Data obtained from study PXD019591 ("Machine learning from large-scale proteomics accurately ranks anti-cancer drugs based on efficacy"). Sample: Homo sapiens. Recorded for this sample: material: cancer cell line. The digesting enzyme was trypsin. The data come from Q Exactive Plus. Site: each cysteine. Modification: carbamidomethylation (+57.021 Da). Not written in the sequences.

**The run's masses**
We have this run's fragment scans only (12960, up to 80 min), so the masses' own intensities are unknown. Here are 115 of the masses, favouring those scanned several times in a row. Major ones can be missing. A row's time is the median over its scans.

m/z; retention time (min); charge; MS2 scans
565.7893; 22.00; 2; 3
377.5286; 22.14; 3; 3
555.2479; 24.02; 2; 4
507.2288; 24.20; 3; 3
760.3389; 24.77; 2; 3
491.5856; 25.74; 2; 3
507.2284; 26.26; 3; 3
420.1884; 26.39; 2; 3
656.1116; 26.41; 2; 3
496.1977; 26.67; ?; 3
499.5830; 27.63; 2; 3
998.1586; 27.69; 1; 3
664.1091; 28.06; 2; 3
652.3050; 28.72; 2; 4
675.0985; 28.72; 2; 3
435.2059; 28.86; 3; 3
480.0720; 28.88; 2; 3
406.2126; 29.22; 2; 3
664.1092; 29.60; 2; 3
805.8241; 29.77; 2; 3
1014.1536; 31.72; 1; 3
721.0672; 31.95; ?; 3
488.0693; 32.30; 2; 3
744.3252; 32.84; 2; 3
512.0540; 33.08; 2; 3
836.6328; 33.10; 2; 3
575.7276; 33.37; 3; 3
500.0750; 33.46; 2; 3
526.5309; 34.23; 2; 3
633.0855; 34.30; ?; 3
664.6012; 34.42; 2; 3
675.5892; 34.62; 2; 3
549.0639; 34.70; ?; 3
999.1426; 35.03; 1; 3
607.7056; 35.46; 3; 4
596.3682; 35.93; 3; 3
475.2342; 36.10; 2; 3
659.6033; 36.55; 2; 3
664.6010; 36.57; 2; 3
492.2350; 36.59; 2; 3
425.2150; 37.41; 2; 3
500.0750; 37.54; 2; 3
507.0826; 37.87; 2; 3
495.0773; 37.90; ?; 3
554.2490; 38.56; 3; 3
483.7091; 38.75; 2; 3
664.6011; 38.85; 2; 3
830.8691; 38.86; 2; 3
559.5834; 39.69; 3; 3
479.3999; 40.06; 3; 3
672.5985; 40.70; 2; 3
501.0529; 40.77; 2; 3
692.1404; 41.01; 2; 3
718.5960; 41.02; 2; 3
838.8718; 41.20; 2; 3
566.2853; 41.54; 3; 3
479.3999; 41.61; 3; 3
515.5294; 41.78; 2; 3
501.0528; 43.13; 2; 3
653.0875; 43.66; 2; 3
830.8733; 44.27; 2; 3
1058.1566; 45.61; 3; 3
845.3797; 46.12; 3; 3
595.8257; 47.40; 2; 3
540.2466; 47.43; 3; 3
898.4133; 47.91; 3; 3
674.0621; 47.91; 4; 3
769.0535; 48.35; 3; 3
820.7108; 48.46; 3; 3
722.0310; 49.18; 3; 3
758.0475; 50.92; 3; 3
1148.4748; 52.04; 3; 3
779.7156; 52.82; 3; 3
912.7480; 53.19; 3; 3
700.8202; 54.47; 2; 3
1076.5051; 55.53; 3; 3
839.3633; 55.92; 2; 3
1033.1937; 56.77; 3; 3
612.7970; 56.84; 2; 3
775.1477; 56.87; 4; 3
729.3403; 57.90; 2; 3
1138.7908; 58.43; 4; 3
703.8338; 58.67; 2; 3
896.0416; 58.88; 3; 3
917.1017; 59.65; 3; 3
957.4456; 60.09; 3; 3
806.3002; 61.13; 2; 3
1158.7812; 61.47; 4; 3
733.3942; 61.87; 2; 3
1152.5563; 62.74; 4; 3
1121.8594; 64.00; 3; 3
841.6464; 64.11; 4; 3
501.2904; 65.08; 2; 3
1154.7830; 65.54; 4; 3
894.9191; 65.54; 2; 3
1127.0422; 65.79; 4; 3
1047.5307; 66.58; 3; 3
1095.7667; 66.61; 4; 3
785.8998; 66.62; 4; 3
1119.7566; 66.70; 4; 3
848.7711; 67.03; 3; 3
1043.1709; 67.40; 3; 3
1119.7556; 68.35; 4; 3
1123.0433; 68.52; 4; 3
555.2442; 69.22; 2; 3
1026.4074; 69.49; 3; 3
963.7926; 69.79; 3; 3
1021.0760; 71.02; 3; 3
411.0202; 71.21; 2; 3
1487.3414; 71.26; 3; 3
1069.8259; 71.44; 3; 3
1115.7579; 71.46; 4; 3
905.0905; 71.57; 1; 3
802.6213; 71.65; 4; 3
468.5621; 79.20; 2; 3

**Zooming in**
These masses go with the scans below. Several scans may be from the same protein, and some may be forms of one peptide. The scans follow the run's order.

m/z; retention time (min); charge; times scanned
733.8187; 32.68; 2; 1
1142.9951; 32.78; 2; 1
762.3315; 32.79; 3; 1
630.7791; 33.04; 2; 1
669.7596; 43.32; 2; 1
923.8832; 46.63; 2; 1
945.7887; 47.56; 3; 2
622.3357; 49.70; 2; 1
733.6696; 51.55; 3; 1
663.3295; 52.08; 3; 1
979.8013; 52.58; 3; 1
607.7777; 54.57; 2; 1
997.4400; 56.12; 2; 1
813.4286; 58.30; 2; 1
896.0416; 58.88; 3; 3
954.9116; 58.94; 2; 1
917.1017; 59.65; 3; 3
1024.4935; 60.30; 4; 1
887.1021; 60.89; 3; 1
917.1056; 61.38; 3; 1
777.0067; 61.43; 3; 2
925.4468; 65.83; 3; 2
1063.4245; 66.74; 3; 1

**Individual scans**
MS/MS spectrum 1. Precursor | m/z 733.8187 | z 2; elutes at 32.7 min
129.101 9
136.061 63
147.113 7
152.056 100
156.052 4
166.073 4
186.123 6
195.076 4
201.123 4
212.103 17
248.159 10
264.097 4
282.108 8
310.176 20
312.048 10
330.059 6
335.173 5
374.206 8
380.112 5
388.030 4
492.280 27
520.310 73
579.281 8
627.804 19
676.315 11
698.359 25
ID: NPSDSAVHS[Phospho]PFTK 0.95
Source protein: Ubiquitin-associated protein 2-like (UBAP2L, Q14157)
Fragment matches: y1-H2O (129.10) | y1 (147.11) | b2-NH3 (195.08) | b2 (212.10) | y2 (248.16) | b3-NH3 (282.11) | y4 (492.28) | y11-H3PO4++ (579.28) | y12-H3PO4++ (627.80) | y6-H3PO4 (698.36)

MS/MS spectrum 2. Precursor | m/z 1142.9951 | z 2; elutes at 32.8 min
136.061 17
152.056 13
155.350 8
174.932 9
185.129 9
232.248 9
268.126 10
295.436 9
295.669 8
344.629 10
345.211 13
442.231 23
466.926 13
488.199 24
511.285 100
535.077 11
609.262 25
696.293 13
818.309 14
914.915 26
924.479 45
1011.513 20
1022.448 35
ID: LASSPSTSDGGTDSPGTASPS[Phospho]PTK 0.90
Source protein: BTB/POZ domain-containing protein KCTD3 (KCTD3, Q9Y597)
Fragment matches: b2 (185.13) | y3 (345.21) | internal PSTSD (488.20) | y5-H3PO4 (511.29) | y5 (609.26) | y6 (696.29) | y20-H3PO4++ (914.92) | y10-H3PO4 (924.48) | y11-H3PO4 (1011.51) | y10 (1022.45)

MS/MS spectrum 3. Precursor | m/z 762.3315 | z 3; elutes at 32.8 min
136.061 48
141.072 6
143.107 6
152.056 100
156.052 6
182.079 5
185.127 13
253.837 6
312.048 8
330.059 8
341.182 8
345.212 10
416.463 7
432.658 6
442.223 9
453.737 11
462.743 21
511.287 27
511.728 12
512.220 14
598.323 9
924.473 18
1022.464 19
Same neutral mass as scan 2, at another charge and at about the same time. Shared peaks include scan 2's b2, y3 and y10.
ID: LASSPSTSDGGTDSPGTASPS[Phospho]PTK 0.75 / LASSPSTSDGGTDSPGTAS[Phospho]PSPTK 0.10
The peaks do not settle the modification site.
Source protein: BTB/POZ domain-containing protein KCTD3 (KCTD3, Q9Y597)
Fragment matches (best match): b2 (185.13) | b4-H2O (341.18) | y3 (345.21) | y10-H3PO4++ (462.74) | y5-H3PO4 (511.29) | y10++ (511.73) | y4 (512.22) | y6-H3PO4 (598.32) | y10-H3PO4 (924.47) | y10 (1022.46)

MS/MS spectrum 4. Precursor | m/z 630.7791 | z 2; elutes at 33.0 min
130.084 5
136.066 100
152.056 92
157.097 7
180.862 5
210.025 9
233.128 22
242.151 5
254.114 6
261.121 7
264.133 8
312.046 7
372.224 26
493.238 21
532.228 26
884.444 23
ID: YPSSISSS[Phospho]PQK 0.20 / YPSS[Phospho]ISSSPQK 0.15 / YPS[Phospho]SISSSPQK 0.15 / YPSSIS[Phospho]SSPQK 0.05 / another sequence or form 0.45
The peaks do not settle the modification site.
Source protein: Ubiquitin-associated protein 2-like (UBAP2L, Q14157), if the peptide is right
Fragment matches (best match): y1-NH3 (130.08) | a2 (233.13) | b2 (261.12) | y3 (372.22)

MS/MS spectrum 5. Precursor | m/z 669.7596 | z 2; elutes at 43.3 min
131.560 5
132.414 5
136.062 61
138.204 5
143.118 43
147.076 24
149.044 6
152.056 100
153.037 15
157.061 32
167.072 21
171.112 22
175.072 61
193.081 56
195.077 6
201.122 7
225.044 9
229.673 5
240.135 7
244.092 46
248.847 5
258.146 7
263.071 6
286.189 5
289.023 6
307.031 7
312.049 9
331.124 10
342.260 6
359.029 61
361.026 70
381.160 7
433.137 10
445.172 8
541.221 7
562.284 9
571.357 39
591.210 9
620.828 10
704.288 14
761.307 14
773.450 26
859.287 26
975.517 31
ID: GLSAS[Phospho]TM[Oxidation]DLSSSS 0.45 / GLSAST[Phospho]M[Oxidation]DLSSSS 0.35 / GLS[Phospho]ASTM[Oxidation]DLSSSS 0.05
The peaks do not settle the modification site.
Source protein: Kinesin light chain 4 (KLC4, Q9NSK0)
Fragment matches (best match): a2 (143.12) | b2 (171.11) | y2-H2O (175.07) | y2 (193.08) | b3-H2O (240.14) | b3 (258.15) | b8-H3PO4 (761.31) | b8 (859.29)

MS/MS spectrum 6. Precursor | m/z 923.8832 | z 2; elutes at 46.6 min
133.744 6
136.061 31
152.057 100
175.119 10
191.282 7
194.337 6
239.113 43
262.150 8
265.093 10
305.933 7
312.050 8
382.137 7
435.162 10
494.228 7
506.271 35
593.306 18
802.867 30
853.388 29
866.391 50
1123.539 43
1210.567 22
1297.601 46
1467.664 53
ID: none found

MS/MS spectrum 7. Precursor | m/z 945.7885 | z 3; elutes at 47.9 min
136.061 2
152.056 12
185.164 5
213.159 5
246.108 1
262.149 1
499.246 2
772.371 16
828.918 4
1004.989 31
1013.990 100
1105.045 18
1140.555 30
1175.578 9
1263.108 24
ID: VLSSAAS[Phospho]LPGSELPSSRPEGSQGGELSR 0.80 / another sequence or form 0.20
Source protein: Protein transport protein Sec16A (SEC16A, O15027), if the peptide is right
Fragment matches: a2 (185.16) | b2 (213.16) | internal SSA (246.11) | y2 (262.15) | y15++ (772.37) | y16++ (828.92) | y20-H2O++ (1004.99) | y20++ (1013.99) | y22-H3PO4++ (1105.05) | y23-H3PO4++ (1140.56) | y26-H3PO4++ (1263.11)

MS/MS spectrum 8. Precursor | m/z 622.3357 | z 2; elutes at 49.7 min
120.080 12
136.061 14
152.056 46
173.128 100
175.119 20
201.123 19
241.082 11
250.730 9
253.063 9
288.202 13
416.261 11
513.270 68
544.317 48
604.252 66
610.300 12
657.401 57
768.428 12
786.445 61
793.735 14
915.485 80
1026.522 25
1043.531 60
ID: SIQEELQQLR 0.99
Source protein: Plectin (PLEC, Q15149)
Fragment matches: a2 (173.13) | y1 (175.12) | b2 (201.12) | y2 (288.20) | y3 (416.26) | y8-H2O++ (513.27) | y4 (544.32) | y5 (657.40) | y6-H2O (768.43) | y6 (786.45) | y7 (915.49) | y8-NH3 (1026.52)

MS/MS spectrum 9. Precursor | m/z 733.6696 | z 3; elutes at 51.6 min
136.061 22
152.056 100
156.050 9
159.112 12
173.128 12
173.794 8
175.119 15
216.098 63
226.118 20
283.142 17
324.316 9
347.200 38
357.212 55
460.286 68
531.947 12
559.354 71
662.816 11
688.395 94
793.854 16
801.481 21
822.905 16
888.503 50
ID: SQATS[Phospho]PGQTNGDSSLEVLATR 0.75 / SQAT[Phospho]SPGQTNGDSSLEVLATR 0.10 / another sequence or form 0.15
The peaks do not settle the modification site.
Source protein: PDZ and LIM domain protein 2 (PDLIM2, Q96JY6), if the peptide is right
Fragment matches (best match): y1 (175.12) | b2 (216.10) | y3 (347.20) | y4 (460.29) | y5 (559.35) | y6 (688.40) | y7 (801.48) | y16++ (822.91) | y8 (888.50)

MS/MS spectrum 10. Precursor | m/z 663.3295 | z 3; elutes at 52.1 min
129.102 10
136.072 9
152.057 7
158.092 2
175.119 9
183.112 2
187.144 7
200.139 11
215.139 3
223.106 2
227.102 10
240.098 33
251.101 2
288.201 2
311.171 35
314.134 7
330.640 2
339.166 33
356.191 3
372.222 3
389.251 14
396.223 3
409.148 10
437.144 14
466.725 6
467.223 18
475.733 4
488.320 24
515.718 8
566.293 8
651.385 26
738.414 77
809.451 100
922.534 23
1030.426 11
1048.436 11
ID: AKS[Phospho]PTPESSTIASYVTLR 0.35 / AKSPT[Phospho]PESSTIASYVTLR 0.30 / AKSPTPES[Phospho]STIASYVTLR 0.20 / AKSPTPESS[Phospho]TIASYVTLR 0.05
The peaks do not settle the modification site.
Source protein: Pleckstrin homology domain-containing family A member 5 (PLEKHA5, Q9HAU0)
Fragment matches (best match): y1-NH3 (158.09) | y1 (175.12) | b2-NH3 (183.11) | internal TI-CO (187.14) | b2 (200.14) | internal TI (215.14) | internal SY-CO (223.11) | internal PE (227.10) | internal SY (251.10) | y2 (288.20) | internal PES (314.13) | y3-NH3 (372.22) | y3 (389.25) | y7-H2O++ (396.22) | y4 (488.32) | y5 (651.39) | y6 (738.41) | y7 (809.45) | y8 (922.53) | b10-H2O (1048.44)

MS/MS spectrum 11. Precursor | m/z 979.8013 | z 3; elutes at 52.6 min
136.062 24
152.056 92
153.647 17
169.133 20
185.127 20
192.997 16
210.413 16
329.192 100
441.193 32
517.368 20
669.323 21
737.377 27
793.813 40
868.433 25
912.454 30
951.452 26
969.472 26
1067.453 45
ID: LAEAPSPAPTPSPTPVEDLGPQTSTS[Phospho]PGR 0.40 / LAEAPSPAPTPSPTPVEDLGPQTS[Phospho]TSPGR 0.10 / another sequence or form 0.50
The peaks do not settle the modification site.
Source protein: Protein scribble homolog (SCRIB, Q14160), if the peptide is right
Fragment matches (best match): b2 (185.13) | y3 (329.19) | b8 (737.38) | y9-H3PO4 (912.45) | y10-H3PO4 (969.47) | y10 (1067.45)

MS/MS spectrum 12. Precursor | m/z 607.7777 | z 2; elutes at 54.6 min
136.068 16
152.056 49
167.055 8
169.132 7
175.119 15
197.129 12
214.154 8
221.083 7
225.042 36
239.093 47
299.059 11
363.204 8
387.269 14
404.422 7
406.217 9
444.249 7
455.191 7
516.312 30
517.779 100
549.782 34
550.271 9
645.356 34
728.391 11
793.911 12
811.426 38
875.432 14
ID: QIT[Phospho]M[Oxidation]EELVR 0.99
Source protein: Plectin (PLEC, Q15149)
Fragment matches: y1 (175.12) | a2 (214.15) | y3 (387.27) | y4 (516.31) | y5 (645.36) | y6-CH4SO (728.39) | y7-H3PO4 (875.43)

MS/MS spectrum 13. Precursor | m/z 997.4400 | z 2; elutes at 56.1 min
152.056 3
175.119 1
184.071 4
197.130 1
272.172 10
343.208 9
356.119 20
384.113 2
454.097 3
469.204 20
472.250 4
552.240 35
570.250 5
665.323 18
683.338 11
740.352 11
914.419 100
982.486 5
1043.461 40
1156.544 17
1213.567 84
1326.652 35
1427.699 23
ID: S[Phospho]GGGDLTLGLEPSEEEAPR 0.99
Source protein: Receptor tyrosine-protein kinase erbB-2 (ERBB2, P04626)
Fragment matches: y1 (175.12) | b3-H3PO4 (184.07) | y2 (272.17) | y3 (343.21) | b5-H3PO4 (356.12) | b5 (454.10) | b6-H3PO4 (469.20) | y4 (472.25) | b7-H3PO4 (570.25) | b8-H3PO4 (683.34) | b9-H3PO4 (740.35) | y8 (914.42) | b11-H3PO4 (982.49) | y9 (1043.46) | y10 (1156.54) | y11 (1213.57) | y12 (1326.65) | y13 (1427.70)

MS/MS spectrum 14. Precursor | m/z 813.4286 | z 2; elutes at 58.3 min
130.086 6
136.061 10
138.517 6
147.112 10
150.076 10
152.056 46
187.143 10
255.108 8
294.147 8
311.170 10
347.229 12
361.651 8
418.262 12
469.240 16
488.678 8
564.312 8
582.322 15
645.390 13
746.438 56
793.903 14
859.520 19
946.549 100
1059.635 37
ID: LTGS[Phospho]QLSITQVASIK 0.50 / LT[Phospho]GSQLSITQVASIK 0.50
The peaks do not settle the modification site.
Source protein: Ras GTPase-activating protein nGAP (RASAL2, Q9UJF2)
Fragment matches (best match): y1-NH3 (130.09) | y1 (147.11) | a2 (187.14) | y3 (347.23) | y4 (418.26) | b5-H3PO4 (469.24) | b6-H3PO4 (582.32) | y6 (645.39) | y7 (746.44) | y8 (859.52) | y9 (946.55) | y10 (1059.64)

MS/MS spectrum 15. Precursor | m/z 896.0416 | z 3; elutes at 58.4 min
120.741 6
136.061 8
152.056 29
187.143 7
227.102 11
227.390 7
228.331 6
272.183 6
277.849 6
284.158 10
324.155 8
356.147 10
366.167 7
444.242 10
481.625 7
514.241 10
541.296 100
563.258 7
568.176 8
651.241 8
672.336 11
ID: TLSVAAAFNEDEDS[Phospho]EPEEMPPEAK 0.25 / TLS[Phospho]VAAAFNEDEDSEPEEMPPEAK 0.20 / T[Phospho]LSVAAAFNEDEDSEPEEMPPEAK 0.15 / another sequence or form 0.40
The peaks do not settle the modification site.
Source protein: PEST proteolytic signal-containing nuclear protein (PCNP, Q8WW12), if the peptide is right
Fragment matches (best match): a2 (187.14) | internal EP (227.10) | b3-H2O (284.16) | internal PPE (324.16) | internal EPE (356.15) | y4 (444.24) | y9++ (514.24) | y5 (541.30) | y6 (672.34)

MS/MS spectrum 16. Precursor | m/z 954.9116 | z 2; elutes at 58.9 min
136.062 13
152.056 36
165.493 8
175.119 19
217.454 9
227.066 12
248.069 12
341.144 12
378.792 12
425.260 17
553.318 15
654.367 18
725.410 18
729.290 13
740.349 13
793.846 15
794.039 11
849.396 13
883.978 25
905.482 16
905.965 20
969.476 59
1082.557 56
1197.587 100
ID: [Acetyl]-AS[Phospho]CASIDIEDATQHLR 0.75 / [Acetyl]-ASCAS[Phospho]IDIEDATQHLR 0.25
The peaks do not settle the modification site.
Source protein: Enhancer of mRNA-decapping protein 4 (EDC4, Q6P2E9)
Fragment matches (best match): y1 (175.12) | y3 (425.26) | y4 (553.32) | y5 (654.37) | y6 (725.41) | b7-H3PO4 (729.29) | y15-H3PO4++ (849.40) | y8 (969.48) | y9 (1082.56) | y10 (1197.59)

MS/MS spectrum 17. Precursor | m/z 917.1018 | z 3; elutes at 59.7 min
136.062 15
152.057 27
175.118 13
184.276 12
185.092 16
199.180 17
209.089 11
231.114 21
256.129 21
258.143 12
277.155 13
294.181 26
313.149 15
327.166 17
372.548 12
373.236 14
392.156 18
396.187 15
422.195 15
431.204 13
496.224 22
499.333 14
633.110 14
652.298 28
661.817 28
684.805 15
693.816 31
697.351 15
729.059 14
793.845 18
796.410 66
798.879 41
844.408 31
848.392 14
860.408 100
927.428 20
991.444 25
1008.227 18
ID: LLQETELVEPLT[Phospho]PSGAMPNQAQM[Oxidation]R 0.85 / another sequence or form 0.15
Source protein: Receptor tyrosine-protein kinase erbB-2 (ERBB2, P04626)
Fragment matches: y1 (175.12) | a2 (199.18) | internal PSGA (313.15) | internal PLT[Phospho] (392.16) | y7-NH3++ (422.20) | y8++ (496.22) | y12++ (652.30) | y13-H3PO4++ (693.82) | b6-NH3 (697.35) | y7-CH4SO (796.41) | y15-H3PO4++ (798.88) | y7 (860.41) | y8 (991.44)

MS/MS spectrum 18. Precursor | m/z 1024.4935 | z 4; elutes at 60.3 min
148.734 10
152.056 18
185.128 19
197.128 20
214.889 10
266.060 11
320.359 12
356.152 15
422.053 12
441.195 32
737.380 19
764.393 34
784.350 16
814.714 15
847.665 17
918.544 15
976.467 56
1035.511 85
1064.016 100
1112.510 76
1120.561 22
ID: LAEAPSPAPTPSPTPVEDLGPQTSTSPGRLS[Phospho]PDFAEELR 0.25 / LAEAPSPAPTPSPTPVEDLGPQTSTS[Phospho]PGRLSPDFAEELR 0.20 / LAEAPSPAPTPSPTPVEDLGPQTS[Phospho]TSPGRLSPDFAEELR 0.05 / another sequence or form 0.50
The peaks do not settle the modification site.
Source protein: a variant or close relative of Protein scribble homolog (SCRIB, Q14160), if the peptide is right
Fragment matches (best match): b2 (185.13) | internal PV (197.13) | internal PVED (441.20) | b8 (737.38) | y6 (764.39) | y8 (976.47) | y19-H3PO4++ (1035.51) | y20-H3PO4++ (1064.02) | y21-H3PO4++ (1120.56)

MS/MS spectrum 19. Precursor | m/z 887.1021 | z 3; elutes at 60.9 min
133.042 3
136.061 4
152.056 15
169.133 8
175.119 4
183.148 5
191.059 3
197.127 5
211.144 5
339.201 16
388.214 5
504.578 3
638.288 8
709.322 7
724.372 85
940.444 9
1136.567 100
ID: ANNNAAVAPTTCPLQPVTDPFAFSR 0.60 / another sequence or form 0.40
Source protein: Protein transport protein Sec16A (SEC16A, O15027), if the peptide is right
Fragment matches: C(cam) immonium (133.04) | internal PV-CO (169.13) | y1 (175.12) | internal PL-CO (183.15) | internal PV (197.13) | internal PL (211.14) | internal PLQ (339.20) | b7-NH3 (638.29) | b8-NH3 (709.32) | y6 (724.37) | y8 (940.44) | y10 (1136.57)

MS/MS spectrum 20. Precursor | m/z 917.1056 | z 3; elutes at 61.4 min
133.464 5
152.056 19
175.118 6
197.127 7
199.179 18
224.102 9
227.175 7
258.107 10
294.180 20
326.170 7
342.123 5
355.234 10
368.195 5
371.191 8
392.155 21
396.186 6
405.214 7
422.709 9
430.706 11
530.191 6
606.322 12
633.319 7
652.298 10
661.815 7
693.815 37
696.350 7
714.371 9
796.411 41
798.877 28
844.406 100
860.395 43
ID: LLQETELVEPLT[Phospho]PSGAM[Oxidation]PNQAQMR 0.75 / LLQETELVEPLT[Phospho]PSGAMPNQAQM[Oxidation]R 0.05 / LLQETELVEPLTPS[Phospho]GAM[Oxidation]PNQAQMR 0.05
The peaks do not settle the modification site.
Source protein: Receptor tyrosine-protein kinase erbB-2 (ERBB2, P04626)
Fragment matches (best match): y1 (175.12) | a2 (199.18) | b2 (227.18) | internal QE (258.11) | internal VEP (326.17) | b3 (355.23) | internal LQE (371.19) | internal PLT[Phospho] (392.16) | y7++ (422.71) | y5 (633.32) | y12++ (652.30) | y13-H3PO4++ (693.82) | b6-H2O (696.35) | b6 (714.37) | y15-H3PO4++ (798.88) | y7 (844.41)

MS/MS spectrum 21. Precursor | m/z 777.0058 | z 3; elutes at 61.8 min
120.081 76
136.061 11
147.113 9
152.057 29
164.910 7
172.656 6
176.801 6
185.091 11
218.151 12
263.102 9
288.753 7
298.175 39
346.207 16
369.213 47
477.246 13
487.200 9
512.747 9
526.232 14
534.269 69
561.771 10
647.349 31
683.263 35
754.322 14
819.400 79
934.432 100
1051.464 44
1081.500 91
ID: SPLAPS[Phospho]EGAGSDVFDGDLGMGAAK 0.50 / SPLAPSEGAGS[Phospho]DVFDGDLGMGAAK 0.45
The peaks do not settle the modification site.
Source protein: Receptor tyrosine-protein kinase erbB-2 (ERBB2, P04626)
Fragment matches (best match): F immonium (120.08) | y1 (147.11) | b2 (185.09) | y2 (218.15) | internal FD (263.10) | b3 (298.18) | y4 (346.21) | b4 (369.21) | y5 (477.25) | y6 (534.27) | y7 (647.35) | y9 (819.40) | y10 (934.43) | b12-H3PO4 (1051.46) | y11 (1081.50)

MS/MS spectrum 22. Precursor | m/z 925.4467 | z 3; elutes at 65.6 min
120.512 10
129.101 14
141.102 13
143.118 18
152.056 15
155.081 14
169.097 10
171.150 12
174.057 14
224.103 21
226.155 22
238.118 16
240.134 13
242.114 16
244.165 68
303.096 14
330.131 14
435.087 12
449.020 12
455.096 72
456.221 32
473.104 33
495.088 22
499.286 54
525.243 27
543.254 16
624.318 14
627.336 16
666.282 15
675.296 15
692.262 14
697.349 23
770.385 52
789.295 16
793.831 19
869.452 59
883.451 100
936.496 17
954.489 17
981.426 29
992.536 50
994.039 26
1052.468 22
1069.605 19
ID: AVPTWASVQVVDDPGSLASVES[Phospho]PGTPK 0.60 / another sequence or form 0.40
Source protein: Mitotic interactor and substrate of PLK1 (MISP, Q8IVT2), if the peptide is right
Fragment matches: y1-H2O (129.10) | a2 (143.12) | internal PGS-H2O (224.10) | y2-H2O (226.16) | internal PGS (242.11) | y2 (244.17) | internal VDD (330.13) | internal PTWA (456.22) | y5 (499.29) | internal PTWAS (543.25) | y6 (666.28) | y7-H3PO4 (697.35) | y9-H3PO4 (883.45) | y10-H3PO4 (954.49) | y9 (981.43) | y10 (1052.47)

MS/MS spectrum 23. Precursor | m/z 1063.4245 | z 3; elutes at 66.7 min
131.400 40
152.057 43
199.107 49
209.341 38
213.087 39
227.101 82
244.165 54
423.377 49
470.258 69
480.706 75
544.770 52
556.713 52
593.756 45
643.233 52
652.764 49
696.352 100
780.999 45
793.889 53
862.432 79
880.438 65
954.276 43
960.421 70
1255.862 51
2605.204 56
ID: GMPTFPWDEDPEEDGSPDPEPS[Phospho]PEPEPK 0.60 / another sequence or form 0.40
Source protein: Sulfotransferase 2B1 (SULT2B1, O00204), if the peptide is right
Fragment matches: internal PT (199.11) | internal DP (213.09) | internal PE (227.10) | y2 (244.17) | y4 (470.26) | y8++ (480.71) | y10-H3PO4++ (544.77) | y10++ (593.76) | internal PWDED (643.23) | y6 (696.35) | y8-H3PO4 (862.43) | y8 (960.42)

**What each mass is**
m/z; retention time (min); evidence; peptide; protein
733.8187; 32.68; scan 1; NPSDSAVHS[Phospho]PFTK; UBAP2L
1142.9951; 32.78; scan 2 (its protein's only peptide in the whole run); LASSPSTSDGGTDSPGTASPS[Phospho]PTK; KCTD3 (rests on one peptide)
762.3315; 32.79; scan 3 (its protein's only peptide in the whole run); LASSPSTSDGGTDSPGTASPS[Phospho]PTK (site uncertain); KCTD3 (rests on one peptide)
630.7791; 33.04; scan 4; YPSSISSS[Phospho]PQK (only a guess); UBAP2L, if the peptide is right
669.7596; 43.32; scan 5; GLSAS[Phospho]TM[Oxidation]DLSSSS (site uncertain); KLC4
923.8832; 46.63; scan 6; unknown; -
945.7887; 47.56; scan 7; VLSSAAS[Phospho]LPGSELPSSRPEGSQGGELSR (uncertain); SEC16A, if the peptide is right
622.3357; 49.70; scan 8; SIQEELQQLR; PLEC
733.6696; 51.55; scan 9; SQATS[Phospho]PGQTNGDSSLEVLATR (uncertain); PDLIM2, if the peptide is right
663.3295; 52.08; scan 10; AKS[Phospho]PTPESSTIASYVTLR (site uncertain); PLEKHA5
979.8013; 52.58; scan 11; LAEAPSPAPTPSPTPVEDLGPQTSTS[Phospho]PGR (only a guess); SCRIB, if the peptide is right
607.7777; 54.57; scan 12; QIT[Phospho]M[Oxidation]EELVR; PLEC
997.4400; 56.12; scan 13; S[Phospho]GGGDLTLGLEPSEEEAPR; ERBB2
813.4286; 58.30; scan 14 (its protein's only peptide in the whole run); LTGS[Phospho]QLSITQVASIK (site uncertain); RASAL2 (rests on one peptide)
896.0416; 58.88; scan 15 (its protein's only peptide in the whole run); TLSVAAAFNEDEDS[Phospho]EPEEMPPEAK (only a guess); PCNP, if the peptide is right (rests on one peptide)
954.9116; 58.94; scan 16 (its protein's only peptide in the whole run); [Acetyl]-AS[Phospho]CASIDIEDATQHLR (site uncertain); EDC4 (rests on one peptide)
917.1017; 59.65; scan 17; LLQETELVEPLT[Phospho]PSGAMPNQAQM[Oxidation]R; ERBB2
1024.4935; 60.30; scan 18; LAEAPSPAPTPSPTPVEDLGPQTSTSPGRLS[Phospho]PDFAEELR (only a guess); a variant or close relative of SCRIB, if the peptide is right
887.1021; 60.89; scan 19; ANNNAAVAPTTCPLQPVTDPFAFSR (uncertain); SEC16A, if the peptide is right
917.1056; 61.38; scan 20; LLQETELVEPLT[Phospho]PSGAM[Oxidation]PNQAQMR (site uncertain); ERBB2
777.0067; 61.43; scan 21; SPLAPS[Phospho]EGAGSDVFDGDLGMGAAK (site uncertain); ERBB2
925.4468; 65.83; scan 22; AVPTWASVQVVDDPGSLASVES[Phospho]PGTPK (uncertain); MISP, if the peptide is right
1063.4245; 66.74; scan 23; GMPTFPWDEDPEEDGSPDPEPS[Phospho]PEPEPK (uncertain); SULT2B1, if the peptide is right

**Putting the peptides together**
- Scans 8 and 12: 2 peptides of Plectin (PLEC, Q15149). These scans cover residues 1554-1563 and 4028-4036 of its 4684 residues.
- Scans 13, 17, 20 and 21: 3 peptides of Receptor tyrosine-protein kinase erbB-2 (ERBB2, P04626). These scans cover residues 690-713 and 1054-1096 of its 1255 residues.